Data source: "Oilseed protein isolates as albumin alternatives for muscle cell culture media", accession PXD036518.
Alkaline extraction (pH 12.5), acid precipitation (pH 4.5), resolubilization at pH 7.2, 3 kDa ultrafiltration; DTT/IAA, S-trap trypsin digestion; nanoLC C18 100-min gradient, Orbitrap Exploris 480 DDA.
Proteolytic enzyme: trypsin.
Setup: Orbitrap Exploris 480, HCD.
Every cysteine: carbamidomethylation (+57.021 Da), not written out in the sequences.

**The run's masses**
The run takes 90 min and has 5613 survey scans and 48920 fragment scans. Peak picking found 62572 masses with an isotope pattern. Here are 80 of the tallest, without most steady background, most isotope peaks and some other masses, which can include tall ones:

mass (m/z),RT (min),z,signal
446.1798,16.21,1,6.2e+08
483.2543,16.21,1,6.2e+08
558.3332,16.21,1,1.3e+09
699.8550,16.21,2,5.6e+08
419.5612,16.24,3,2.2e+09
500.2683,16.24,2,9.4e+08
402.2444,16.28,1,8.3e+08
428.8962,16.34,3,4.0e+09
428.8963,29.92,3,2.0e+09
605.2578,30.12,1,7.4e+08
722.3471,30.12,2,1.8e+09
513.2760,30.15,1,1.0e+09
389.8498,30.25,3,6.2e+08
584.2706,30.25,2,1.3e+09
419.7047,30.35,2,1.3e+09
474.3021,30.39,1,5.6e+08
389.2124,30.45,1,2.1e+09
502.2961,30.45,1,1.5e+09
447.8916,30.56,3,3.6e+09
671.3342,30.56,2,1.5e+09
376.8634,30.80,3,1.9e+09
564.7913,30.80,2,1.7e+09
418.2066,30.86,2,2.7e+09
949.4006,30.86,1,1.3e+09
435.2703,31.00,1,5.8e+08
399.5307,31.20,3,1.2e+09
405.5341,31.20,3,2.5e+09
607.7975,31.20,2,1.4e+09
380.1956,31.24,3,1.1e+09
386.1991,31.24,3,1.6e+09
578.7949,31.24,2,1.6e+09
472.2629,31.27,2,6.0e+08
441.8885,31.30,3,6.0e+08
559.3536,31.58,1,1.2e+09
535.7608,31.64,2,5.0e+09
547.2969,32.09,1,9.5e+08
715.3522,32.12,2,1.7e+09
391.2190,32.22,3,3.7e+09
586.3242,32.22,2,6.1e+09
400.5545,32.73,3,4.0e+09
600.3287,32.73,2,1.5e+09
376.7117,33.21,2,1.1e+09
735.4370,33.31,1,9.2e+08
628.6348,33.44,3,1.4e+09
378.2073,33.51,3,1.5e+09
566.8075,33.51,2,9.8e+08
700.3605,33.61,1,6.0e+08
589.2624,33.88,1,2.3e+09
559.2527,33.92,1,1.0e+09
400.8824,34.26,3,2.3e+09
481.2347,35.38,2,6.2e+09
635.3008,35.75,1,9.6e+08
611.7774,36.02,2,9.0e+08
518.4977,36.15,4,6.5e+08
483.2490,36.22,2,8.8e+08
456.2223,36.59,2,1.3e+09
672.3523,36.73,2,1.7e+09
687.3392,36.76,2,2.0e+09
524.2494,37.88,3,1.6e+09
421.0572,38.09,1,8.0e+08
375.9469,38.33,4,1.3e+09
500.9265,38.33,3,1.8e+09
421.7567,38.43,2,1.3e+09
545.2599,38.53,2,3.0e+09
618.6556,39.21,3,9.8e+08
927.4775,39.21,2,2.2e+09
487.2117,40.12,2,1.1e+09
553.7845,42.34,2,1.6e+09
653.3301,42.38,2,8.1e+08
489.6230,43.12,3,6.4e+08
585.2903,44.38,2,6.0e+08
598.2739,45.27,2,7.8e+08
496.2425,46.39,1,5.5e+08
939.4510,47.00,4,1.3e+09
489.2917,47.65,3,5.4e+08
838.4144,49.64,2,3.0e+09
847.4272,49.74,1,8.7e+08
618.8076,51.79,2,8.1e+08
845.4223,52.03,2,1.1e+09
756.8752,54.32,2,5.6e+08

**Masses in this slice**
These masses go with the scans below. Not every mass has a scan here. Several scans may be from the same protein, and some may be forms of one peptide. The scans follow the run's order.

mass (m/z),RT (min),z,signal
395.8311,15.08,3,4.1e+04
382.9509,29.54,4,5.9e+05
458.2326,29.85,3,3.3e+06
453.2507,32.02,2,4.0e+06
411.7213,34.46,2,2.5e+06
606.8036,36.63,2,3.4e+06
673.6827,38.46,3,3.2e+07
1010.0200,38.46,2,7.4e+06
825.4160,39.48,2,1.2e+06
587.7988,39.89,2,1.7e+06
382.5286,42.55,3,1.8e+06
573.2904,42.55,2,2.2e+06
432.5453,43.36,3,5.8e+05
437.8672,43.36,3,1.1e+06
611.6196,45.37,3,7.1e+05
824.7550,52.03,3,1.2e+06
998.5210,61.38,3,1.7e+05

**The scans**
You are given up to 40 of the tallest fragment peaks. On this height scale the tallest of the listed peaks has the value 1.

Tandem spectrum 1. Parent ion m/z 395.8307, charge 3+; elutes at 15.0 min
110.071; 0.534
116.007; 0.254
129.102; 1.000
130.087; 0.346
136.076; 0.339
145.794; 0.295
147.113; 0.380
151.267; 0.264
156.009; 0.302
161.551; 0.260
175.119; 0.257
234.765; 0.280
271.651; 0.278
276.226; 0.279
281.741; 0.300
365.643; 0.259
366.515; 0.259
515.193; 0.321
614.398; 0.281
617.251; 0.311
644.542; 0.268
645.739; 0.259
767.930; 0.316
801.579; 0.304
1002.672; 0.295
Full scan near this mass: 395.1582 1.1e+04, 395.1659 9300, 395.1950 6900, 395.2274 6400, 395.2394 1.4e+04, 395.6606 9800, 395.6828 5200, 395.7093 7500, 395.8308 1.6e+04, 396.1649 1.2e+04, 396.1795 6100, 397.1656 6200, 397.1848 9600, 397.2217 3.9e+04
Candidates, best first: none found

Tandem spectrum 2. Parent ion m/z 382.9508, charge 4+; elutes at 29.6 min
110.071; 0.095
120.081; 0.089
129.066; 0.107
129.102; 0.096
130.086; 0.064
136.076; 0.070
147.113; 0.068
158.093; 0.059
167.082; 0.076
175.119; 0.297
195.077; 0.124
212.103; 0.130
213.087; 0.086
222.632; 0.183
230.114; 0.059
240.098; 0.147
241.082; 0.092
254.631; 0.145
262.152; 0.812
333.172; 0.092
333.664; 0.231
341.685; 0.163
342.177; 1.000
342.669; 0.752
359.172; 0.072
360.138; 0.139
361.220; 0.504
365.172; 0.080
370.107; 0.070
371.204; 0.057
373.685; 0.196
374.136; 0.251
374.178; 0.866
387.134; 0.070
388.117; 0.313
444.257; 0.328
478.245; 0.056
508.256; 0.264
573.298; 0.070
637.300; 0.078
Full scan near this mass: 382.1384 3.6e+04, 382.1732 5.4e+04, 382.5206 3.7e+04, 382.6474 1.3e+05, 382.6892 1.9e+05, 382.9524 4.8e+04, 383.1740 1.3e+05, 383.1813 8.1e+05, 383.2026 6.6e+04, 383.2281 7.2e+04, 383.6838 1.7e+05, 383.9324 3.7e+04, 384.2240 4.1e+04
Candidates, best first: unknown

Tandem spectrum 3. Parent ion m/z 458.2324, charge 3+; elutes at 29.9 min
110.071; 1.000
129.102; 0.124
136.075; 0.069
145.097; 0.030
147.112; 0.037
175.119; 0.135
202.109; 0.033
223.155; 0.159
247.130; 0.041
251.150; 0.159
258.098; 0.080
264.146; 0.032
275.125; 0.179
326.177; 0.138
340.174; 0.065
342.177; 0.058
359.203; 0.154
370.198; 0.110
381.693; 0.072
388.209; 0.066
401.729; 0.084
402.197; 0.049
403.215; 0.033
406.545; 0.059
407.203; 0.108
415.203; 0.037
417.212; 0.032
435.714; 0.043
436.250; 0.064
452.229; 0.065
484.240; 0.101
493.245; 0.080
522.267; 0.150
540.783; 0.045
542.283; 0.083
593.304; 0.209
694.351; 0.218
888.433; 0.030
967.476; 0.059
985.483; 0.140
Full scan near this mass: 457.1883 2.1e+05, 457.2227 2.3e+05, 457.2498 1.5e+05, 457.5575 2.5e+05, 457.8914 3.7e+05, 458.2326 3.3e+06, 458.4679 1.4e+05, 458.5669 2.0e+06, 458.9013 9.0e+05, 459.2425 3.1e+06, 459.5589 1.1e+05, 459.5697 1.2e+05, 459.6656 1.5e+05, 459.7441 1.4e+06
Candidates, best first:
  HHLPGHTAYPSR (99%)
Protein: Uncharacterized protein (HID58_017597, A0ABQ8DAE3)
Annotation: 175.12: y1, 359.20: y3, 522.27: y4, 593.30: y5, 694.35: y6, 888.43: y8, 985.48: y9, 493.25: y9++, 275.13: b2, 388.21: b3, 542.28: b5, 340.17: b6++, 342.18: y3-NH3, 407.20: y7-H2O++, 435.71: y8-H2O++, 967.48: y9-H2O, 484.24: y9-H2O++, 540.78: y10-H2O++, 370.20: b3-H2O, 381.69: b7-H2O++, 417.21: b8-H2O++, 247.13: a2, 452.23: parent-H2O+++, 223.16: internal-HL-CO, 251.15: internal-HL, 110.07: imm H, 136.08: imm Y

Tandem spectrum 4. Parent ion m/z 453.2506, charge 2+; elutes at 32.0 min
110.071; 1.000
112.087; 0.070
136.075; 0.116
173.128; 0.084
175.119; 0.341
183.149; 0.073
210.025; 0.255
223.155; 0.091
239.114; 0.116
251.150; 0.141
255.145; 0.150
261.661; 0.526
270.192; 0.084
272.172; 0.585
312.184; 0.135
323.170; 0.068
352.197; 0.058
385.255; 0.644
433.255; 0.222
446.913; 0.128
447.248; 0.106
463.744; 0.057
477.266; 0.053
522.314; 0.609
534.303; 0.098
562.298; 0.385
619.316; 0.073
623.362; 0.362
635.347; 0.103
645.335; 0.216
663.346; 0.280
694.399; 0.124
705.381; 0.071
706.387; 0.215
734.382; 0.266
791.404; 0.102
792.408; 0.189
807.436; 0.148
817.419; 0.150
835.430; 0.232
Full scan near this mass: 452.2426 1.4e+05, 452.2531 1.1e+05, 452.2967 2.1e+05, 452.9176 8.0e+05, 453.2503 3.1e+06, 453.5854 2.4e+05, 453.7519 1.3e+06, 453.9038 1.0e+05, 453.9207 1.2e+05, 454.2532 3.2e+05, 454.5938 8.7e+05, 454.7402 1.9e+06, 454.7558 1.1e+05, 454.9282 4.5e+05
Candidates, best first:
  ISDIASTAK (90%)
Protein: Uncharacterized protein (HID58_017597, A0ABQ8DAE3)
Annotation: 477.27: y5, 705.38: y7, 792.41: y8, 173.13: a2

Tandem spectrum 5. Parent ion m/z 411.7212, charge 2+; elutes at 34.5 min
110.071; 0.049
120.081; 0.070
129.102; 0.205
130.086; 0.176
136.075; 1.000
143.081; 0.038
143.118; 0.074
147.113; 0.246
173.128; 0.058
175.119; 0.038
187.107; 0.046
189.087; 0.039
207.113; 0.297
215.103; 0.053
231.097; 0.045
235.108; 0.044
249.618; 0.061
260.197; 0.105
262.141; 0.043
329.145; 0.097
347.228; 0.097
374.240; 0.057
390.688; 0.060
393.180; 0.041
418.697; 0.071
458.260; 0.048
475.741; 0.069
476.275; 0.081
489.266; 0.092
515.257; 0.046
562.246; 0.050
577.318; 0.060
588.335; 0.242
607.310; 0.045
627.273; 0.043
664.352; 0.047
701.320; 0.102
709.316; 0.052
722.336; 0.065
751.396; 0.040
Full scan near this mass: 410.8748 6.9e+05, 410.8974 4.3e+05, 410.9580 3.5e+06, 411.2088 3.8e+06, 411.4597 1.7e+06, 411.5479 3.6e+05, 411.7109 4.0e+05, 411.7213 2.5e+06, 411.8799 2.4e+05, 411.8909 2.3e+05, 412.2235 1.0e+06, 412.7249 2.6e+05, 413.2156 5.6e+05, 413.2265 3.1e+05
Candidates, best first:
  AYVDNLK (95%)
Protein: Superoxide dismutase (DARMORV10_C01P20510.1, A0A816RGG3)
Annotation: 147.11: y1, 260.20: y2, 374.24: y3, 489.27: y4, 588.34: y5, 751.40: y6, 235.11: b2, 129.10: y1-H2O, 130.09: y1-NH3, 207.11: a2, 187.11: internal-VD-CO, 215.10: internal-VD, 329.15: internal-VDN, 136.08: imm Y

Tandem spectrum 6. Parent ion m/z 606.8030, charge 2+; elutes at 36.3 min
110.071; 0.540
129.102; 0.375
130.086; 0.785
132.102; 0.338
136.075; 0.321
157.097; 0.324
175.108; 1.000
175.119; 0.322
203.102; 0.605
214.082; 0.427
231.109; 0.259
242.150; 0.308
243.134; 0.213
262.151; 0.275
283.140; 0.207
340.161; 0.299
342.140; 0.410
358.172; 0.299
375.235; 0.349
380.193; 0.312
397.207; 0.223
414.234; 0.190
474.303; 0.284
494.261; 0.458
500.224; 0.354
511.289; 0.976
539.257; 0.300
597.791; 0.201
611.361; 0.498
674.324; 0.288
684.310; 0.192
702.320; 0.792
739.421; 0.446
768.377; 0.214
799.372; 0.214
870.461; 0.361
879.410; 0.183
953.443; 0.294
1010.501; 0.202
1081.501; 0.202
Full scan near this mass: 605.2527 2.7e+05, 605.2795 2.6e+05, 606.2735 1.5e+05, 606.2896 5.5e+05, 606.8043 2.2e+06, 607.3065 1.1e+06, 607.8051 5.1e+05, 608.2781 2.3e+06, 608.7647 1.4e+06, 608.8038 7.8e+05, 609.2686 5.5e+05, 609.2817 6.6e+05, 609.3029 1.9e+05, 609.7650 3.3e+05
Candidates, best first:
  TTGAAHYPPGQI (99%)
Protein: Uncharacterized protein (HID58_017597, A0ABQ8DAE3)
Annotation: 132.10: y1, 414.23: y4, 511.29: y5, 1010.50: y10, 203.10: b2, 539.26: b6, 702.32: b7, 799.37: b8, 953.44: b10, 1081.50: b11, 242.15: y2-H2O, 243.13: y2-NH3, 397.21: y4-NH3, 494.26: y5-NH3, 684.31: b7-H2O, 175.11: a2, 674.32: a7, 283.14: internal-PGQ, 380.19: internal-PPGQ, 110.07: imm H, 136.08: imm Y

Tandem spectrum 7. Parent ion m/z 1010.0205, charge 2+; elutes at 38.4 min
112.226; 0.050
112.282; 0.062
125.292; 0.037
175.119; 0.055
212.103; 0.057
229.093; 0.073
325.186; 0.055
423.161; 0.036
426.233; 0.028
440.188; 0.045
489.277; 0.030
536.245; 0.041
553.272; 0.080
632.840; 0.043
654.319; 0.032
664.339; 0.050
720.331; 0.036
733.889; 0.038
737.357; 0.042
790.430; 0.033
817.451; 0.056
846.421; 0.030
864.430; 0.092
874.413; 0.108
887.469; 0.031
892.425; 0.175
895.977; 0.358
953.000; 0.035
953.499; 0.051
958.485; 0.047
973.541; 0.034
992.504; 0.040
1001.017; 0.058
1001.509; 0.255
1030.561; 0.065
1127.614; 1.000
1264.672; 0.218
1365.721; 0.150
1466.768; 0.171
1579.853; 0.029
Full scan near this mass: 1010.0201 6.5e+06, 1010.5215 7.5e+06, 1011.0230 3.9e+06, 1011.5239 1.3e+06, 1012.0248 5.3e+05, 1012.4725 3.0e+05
Candidates, best first:
  NNPNLTTHPGGVAASVTAAAR (99%)
Protein: SMP domain-containing protein (HID58_018929, A0ABQ8DBS2)
Annotation: 175.12: y1, 489.28: y5, 817.45: y9, 973.54: y11, 1030.56: y12, 1127.61: y13, 1264.67: y14, 632.84: y14++, 1365.72: y15, 1466.77: y16, 733.89: y16++, 1579.85: y17, 790.43: y17++, 895.98: y19++, 953.00: y20++, 229.09: b2, 440.19: b4, 553.27: b5, 654.32: b6, 892.43: b8, 887.47: y19-NH3++, 423.16: b4-NH3, 536.25: b5-NH3, 737.36: b7-H2O, 874.41: b8-H2O, 864.43: a8, 1001.02: parent-H2O++, 1001.51: parent-NH3++, 212.10: internal-NP, 325.19: internal-PNL, 426.23: internal-PNLT, 664.34: internal-PNLTTH, 953.50: y20++ isotope

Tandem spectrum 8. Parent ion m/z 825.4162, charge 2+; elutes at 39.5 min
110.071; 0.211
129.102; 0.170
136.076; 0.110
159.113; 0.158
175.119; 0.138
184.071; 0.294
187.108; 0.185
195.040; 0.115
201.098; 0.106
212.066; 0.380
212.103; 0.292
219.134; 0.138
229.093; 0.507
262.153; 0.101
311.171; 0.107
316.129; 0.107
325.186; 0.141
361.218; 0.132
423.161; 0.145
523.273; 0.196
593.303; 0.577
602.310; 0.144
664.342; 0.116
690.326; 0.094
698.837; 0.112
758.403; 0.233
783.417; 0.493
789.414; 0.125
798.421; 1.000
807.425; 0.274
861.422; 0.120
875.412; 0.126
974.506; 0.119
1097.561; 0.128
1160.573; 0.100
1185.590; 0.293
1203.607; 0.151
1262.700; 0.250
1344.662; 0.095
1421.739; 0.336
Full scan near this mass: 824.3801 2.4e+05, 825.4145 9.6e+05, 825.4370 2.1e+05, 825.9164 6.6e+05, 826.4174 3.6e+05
Compared with scan 7, the neutral mass is about 369.21 Da lighter. Shared peaks include that scan's b2. Moved by the same mass: scan 7's y13 to 758.40 (y9 here), y16 to 1097.56 (y12 here).
Candidates, best first:
  NNPNLTTHPGGVAASVT (90%)
Protein: SMP domain-containing protein (HID58_018929, A0ABQ8DBS2)
Annotation: 219.13: y2, 758.40: y9, 1097.56: y12, 1421.74: y15, 229.09: b2, 1344.66: b14, 212.07: b2-NH3, 423.16: b4-NH3, 201.10: a2, 212.10: internal-PGG, 311.17: internal-PGGV, 325.19: internal-PNL, 664.34: internal-PNLTTH, 110.07: imm H

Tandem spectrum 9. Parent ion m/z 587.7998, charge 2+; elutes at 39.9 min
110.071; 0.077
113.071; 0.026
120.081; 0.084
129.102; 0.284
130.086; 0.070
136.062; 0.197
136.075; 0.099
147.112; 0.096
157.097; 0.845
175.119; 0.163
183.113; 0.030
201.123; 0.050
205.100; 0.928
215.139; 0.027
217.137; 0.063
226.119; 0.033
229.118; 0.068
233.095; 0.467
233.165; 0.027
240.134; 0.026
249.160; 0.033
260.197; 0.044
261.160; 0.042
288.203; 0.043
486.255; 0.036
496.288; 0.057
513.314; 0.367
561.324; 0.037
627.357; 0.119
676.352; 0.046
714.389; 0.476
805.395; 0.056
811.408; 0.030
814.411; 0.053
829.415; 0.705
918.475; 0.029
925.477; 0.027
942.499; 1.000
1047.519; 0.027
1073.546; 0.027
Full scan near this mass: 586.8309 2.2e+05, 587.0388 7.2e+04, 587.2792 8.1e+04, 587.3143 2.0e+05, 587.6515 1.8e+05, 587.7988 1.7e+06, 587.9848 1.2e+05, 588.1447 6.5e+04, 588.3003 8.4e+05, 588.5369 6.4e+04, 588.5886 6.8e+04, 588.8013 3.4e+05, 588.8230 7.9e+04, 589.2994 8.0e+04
Candidates, best first:
  TMLDSNPQLR (99%)
Protein: Uncharacterized protein (HID58_074392, A0ABQ7YGS8)
Annotation: 175.12: y1, 288.20: y2, 513.31: y4, 627.36: y5, 714.39: y6, 829.42: y7, 942.50: y8, 1073.55: y9, 233.10: b2, 496.29: y4-NH3, 811.41: y7-H2O, 925.48: y8-NH3, 205.10: a2, 201.12: internal-LD-CO, 226.12: internal-PQ, 229.12: internal-LD

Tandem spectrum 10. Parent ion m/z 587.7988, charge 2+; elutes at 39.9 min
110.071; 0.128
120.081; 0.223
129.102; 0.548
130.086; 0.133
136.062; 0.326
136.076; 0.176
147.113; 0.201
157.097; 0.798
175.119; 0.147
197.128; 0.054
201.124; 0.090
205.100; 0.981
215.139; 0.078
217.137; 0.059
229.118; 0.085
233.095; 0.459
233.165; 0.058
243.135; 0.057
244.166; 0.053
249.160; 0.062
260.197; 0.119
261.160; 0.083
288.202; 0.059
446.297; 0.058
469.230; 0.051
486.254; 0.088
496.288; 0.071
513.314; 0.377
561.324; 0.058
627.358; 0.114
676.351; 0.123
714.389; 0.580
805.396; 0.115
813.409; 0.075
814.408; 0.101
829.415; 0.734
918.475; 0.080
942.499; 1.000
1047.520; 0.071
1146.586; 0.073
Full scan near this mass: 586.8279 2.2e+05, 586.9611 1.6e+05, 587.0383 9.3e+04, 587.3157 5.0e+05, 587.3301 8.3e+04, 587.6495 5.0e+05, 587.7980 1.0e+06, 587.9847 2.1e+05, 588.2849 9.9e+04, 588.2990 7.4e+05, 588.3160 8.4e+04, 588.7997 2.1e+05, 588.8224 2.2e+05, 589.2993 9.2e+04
Same precursor as scan 9 and at about the same time. The peaks in common include scan 9's b2, y1, y2, y4, y5, y6, y7 and y8.
Candidates, best first:
  TMLDSNPQLR (99%)
Protein: Uncharacterized protein (HID58_074392, A0ABQ7YGS8)
Annotation: 175.12: y1, 288.20: y2, 513.31: y4, 627.36: y5, 714.39: y6, 829.42: y7, 942.50: y8, 233.10: b2, 496.29: y4-NH3, 205.10: a2, 201.12: internal-LD-CO, 229.12: internal-LD

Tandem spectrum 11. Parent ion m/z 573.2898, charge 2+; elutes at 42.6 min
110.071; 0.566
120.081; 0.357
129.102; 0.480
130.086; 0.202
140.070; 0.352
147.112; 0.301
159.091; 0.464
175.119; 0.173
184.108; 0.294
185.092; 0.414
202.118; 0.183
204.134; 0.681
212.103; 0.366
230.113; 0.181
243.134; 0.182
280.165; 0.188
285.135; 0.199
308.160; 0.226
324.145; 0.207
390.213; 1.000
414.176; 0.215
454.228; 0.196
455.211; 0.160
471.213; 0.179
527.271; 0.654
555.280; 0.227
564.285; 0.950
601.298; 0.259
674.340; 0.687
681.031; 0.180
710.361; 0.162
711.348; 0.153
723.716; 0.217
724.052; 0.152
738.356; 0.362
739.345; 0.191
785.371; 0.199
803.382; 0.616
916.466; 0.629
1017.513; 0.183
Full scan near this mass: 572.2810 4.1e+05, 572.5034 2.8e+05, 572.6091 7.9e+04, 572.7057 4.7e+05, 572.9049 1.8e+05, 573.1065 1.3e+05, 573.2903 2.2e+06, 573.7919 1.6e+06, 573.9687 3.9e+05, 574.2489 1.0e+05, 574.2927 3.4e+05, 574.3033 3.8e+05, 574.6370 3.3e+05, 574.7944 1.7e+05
Candidates, best first:
  QTLEFHWGK (99%)
Protein: Superoxide dismutase (DARMORV10_C01P20510.1, A0A816RGG3)
Annotation: 147.11: y1, 204.13: y2, 390.21: y3, 527.27: y4, 674.34: y5, 803.38: y6, 916.47: y7, 1017.51: y8, 230.11: b2, 129.10: y1-H2O, 130.09: y1-NH3, 785.37: y6-H2O, 212.10: b2-H2O, 454.23: b4-H2O, 455.21: b4-NH3, 601.30: b5-H2O, 738.36: b6-H2O, 739.35: b6-NH3, 202.12: a2, 564.29: parent-H2O++, 243.13: internal-LE, 285.14: internal-FH, 324.15: internal-HW, 414.18: internal-EFH, 471.21: internal-FHW, 110.07: imm H, 120.08: imm F, 159.09: imm W

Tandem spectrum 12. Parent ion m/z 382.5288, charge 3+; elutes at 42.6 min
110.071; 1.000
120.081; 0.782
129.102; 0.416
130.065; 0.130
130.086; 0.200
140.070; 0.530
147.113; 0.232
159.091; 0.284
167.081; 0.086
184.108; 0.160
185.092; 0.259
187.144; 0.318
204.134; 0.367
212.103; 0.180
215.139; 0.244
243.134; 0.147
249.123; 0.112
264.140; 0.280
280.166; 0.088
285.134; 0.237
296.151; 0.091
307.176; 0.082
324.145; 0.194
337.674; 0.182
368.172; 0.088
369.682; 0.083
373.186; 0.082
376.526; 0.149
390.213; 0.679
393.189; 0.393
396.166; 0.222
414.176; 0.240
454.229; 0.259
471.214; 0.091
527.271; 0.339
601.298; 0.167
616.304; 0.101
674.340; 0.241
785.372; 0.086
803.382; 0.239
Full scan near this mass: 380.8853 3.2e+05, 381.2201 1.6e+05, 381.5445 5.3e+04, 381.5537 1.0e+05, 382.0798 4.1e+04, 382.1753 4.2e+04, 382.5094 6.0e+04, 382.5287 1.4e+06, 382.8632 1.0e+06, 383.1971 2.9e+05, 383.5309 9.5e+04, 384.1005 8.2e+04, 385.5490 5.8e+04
Same neutral mass as scan 11, in a different charge state and at about the same time. Recurring here: that scan's y1, y2, y3, y4, y5 and y6.
Candidates, best first:
  QTLEFHWGK (99%)
Protein: Superoxide dismutase (DARMORV10_C01P20510.1, A0A816RGG3)
Annotation: 147.11: y1, 204.13: y2, 390.21: y3, 527.27: y4, 264.14: y4++, 674.34: y5, 337.67: y5++, 803.38: y6, 129.10: y1-H2O, 130.09: y1-NH3, 373.19: y3-NH3, 785.37: y6-H2O, 393.19: y6-H2O++, 212.10: b2-H2O, 454.23: b4-H2O, 601.30: b5-H2O, 369.68: b6-H2O++, 376.53: parent-H2O+++, 187.14: internal-TL-CO, 215.14: internal-TL, 243.13: internal-LE, 285.13: internal-FH, 296.15: internal-HW-CO, 324.15: internal-HW, 396.17: internal-EFH-H2O, 414.18: internal-EFH, 471.21: internal-FHW, 110.07: imm H, 120.08: imm F, 159.09: imm W

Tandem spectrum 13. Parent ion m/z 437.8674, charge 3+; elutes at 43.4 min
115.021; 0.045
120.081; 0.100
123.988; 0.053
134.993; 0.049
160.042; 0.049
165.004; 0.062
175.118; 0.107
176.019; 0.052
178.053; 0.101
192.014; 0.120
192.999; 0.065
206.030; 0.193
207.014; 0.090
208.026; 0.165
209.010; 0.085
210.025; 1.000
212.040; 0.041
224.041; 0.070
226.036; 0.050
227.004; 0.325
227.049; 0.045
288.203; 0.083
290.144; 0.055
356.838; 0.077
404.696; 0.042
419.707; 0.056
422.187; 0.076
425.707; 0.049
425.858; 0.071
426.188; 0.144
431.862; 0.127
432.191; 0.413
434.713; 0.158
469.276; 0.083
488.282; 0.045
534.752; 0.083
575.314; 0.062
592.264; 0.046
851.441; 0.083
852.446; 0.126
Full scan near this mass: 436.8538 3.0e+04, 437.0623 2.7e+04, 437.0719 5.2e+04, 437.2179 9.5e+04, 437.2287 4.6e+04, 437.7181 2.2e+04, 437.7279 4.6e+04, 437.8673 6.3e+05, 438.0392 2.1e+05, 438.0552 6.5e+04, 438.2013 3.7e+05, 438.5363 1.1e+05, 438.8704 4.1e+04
Candidates, best first:
  QDAEGVVSAELR and a calcium ion in place of two protons (+37.947 Da), position not fixed by the fragments (65%)
  none of these (35%)
Protein: SMP domain-containing protein (HID58_018929, A0ABQ8DBS2), if the peptide is right
Annotation: 175.12: y1, 288.20: y2, 488.28: y4, 575.31: y5, 534.75: y10++, 356.84: y10+++, 592.26: y11++, 431.86: parent-H2O+++, 432.19: parent-NH3+++

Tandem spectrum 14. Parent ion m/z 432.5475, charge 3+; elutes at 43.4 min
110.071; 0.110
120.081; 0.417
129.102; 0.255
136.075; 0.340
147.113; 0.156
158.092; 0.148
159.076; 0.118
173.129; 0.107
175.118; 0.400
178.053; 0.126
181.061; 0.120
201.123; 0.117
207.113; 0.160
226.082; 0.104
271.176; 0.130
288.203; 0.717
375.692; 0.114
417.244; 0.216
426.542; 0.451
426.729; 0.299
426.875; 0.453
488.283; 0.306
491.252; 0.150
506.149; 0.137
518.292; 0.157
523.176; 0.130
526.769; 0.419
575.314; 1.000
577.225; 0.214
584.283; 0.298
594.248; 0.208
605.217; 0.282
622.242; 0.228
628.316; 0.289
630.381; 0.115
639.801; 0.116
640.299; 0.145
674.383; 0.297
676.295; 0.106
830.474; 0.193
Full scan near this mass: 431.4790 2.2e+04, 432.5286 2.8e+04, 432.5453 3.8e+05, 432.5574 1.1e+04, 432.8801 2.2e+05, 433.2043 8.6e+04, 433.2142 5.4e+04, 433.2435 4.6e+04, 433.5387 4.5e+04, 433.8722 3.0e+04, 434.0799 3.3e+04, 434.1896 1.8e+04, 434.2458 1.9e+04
Candidates, best first:
  QDAEGVVSAELR plus a sodium ion in place of a proton (+21.982 Da), site not determined (90%)
Protein: SMP domain-containing protein (HID58_018929, A0ABQ8DBS2)
Annotation: 175.12: y1, 288.20: y2, 417.24: y3, 488.28: y4, 575.31: y5, 674.38: y6, 830.47: y8, 491.25: y9++, 526.77: y10++, 584.28: y11++, 523.18: b5, 622.24: b6, 158.09: y1-NH3, 271.18: y2-NH3, 226.08: b2-H2O, 506.15: b5-NH3, 605.22: b6-NH3, 594.25: a6, 426.54: parent-H2O+++, 159.08: internal-SA, 426.88: parent-H2O+++ isotope

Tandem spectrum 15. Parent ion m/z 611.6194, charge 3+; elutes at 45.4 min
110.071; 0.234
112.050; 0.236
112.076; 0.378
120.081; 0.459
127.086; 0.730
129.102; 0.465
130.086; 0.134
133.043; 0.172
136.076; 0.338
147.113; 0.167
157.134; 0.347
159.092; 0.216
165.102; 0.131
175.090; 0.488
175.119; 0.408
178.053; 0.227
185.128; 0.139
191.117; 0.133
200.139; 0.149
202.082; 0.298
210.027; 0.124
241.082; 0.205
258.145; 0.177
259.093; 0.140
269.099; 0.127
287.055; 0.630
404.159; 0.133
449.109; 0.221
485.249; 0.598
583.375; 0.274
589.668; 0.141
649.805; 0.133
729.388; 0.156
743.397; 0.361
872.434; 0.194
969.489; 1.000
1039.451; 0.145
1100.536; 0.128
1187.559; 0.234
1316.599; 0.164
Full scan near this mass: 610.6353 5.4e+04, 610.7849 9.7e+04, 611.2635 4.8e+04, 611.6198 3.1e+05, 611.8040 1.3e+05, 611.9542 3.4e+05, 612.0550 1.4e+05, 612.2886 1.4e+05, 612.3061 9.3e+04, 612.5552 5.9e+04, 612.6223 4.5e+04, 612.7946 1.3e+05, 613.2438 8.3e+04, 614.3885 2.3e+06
Candidates, best first:
  AMSNIESMPEGFNHLR (99%)
Protein: Uncharacterized protein (HID58_074392, A0ABQ7YGS8)
Annotation: 175.12: y1, 743.40: y6, 872.43: y7, 969.49: y8, 485.25: y8++, 1100.54: y9, 1187.56: y10, 1316.60: y11, 404.16: b4, 649.81: y11-H2O++, 175.09: a2, 202.08: internal-SN, 110.07: imm H, 120.08: imm F

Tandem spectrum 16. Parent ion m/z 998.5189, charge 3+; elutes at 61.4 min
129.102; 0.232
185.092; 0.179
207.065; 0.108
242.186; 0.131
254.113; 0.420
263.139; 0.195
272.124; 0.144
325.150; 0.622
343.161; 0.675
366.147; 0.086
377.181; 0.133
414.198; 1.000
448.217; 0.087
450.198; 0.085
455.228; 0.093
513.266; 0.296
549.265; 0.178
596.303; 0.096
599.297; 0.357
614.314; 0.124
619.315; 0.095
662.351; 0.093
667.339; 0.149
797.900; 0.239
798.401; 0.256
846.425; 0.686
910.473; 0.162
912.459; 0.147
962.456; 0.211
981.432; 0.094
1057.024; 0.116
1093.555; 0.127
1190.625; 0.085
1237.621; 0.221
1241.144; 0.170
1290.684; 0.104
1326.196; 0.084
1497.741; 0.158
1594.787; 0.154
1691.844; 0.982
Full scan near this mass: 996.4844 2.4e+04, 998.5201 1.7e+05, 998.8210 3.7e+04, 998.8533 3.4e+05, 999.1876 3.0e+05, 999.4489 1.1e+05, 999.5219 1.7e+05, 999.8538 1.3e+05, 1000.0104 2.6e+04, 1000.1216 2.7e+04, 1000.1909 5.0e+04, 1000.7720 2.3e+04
Candidates, best first:
  [+42.0106]-AASAAVTANYVLKPPPYPLDALEPHMSK (99%)
Protein: Superoxide dismutase (DARMORV10_C01P20510.1, A0A816RGG3)
Annotation: 599.30: y5, 912.46: y8, 1237.62: y11, 619.32: y11++, 1497.74: y13, 1594.79: y14, 797.90: y14++, 1691.84: y15, 846.43: y15++, 910.47: y16++, 1190.63: y21++, 1241.14: y22++, 1290.68: y23++, 1326.20: y24++, 185.09: b2, 272.12: b3, 343.16: b4, 414.20: b5, 513.27: b6, 614.31: b7, 962.46: b10, 129.10: y1-H2O, 448.22: y8-NH3++, 254.11: b3-H2O, 325.15: b4-H2O, 596.30: b7-H2O, 667.34: b8-H2O, 242.19: internal-LK, 263.14: internal-YV, 377.18: internal-NYV, 450.20: internal-TANY, 455.23: internal-PPPY, 798.40: y14++ isotope

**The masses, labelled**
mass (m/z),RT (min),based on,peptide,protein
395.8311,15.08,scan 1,not assigned,-
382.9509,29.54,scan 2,not assigned,-
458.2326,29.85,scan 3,HHLPGHTAYPSR,Uncharacterized protein (A0ABQ8DAE3)
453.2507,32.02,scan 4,ISDIASTAK,Uncharacterized protein (A0ABQ8DAE3)
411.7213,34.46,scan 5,AYVDNLK,Superoxide dismutase (A0A816RGG3)
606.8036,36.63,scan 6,TTGAAHYPPGQI,Uncharacterized protein (A0ABQ8DAE3)
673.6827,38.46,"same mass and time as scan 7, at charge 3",NNPNLTTHPGGVAASVTAAAR,SMP domain-containing protein (A0ABQ8DBS2)
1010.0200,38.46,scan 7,NNPNLTTHPGGVAASVTAAAR,SMP domain-containing protein (A0ABQ8DBS2)
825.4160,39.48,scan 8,NNPNLTTHPGGVAASVT,SMP domain-containing protein (A0ABQ8DBS2)
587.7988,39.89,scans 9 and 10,TMLDSNPQLR,Uncharacterized protein (A0ABQ7YGS8)
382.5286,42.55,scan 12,QTLEFHWGK,Superoxide dismutase (A0A816RGG3)
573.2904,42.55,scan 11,QTLEFHWGK,Superoxide dismutase (A0A816RGG3)
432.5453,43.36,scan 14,"QDAEGVVSAELR plus a sodium ion in place of a proton (+21.982 Da), site not determined",SMP domain-containing protein (A0ABQ8DBS2)
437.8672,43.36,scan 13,"QDAEGVVSAELR plus a calcium ion in place of two protons (+37.947 Da), site not determined (uncertain)","SMP domain-containing protein (A0ABQ8DBS2), if the peptide is right"
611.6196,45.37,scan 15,AMSNIESMPEGFNHLR,Uncharacterized protein (A0ABQ7YGS8)
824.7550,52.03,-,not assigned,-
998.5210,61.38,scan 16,[+42.0106]-AASAAVTANYVLKPPPYPLDALEPHMSK,Superoxide dismutase (A0A816RGG3)

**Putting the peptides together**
- Scans 3, 4 and 6: 3 peptides of Uncharacterized protein (HID58_017597, A0ABQ8DAE3). These scans cover residues 8-16 and 75-98 of its 98 residues.
- Scans 5, 11, 12 and 16: 3 peptides of Superoxide dismutase (DARMORV10_C01P20510.1, A0A816RGG3). These scans cover residues 11-47 and 51-57 of its 235 residues.
- Scans 7, 8 and 14: 3 peptides of SMP domain-containing protein (HID58_018929, A0ABQ8DBS2). These scans cover residues 223-255 of its 262 residues. Scan 13 may belong here too.
- Scans 9, 10 and 15: 2 peptides of Uncharacterized protein (HID58_074392, A0ABQ7YGS8). These scans cover residues 242-257 and 418-427 of its 819 residues.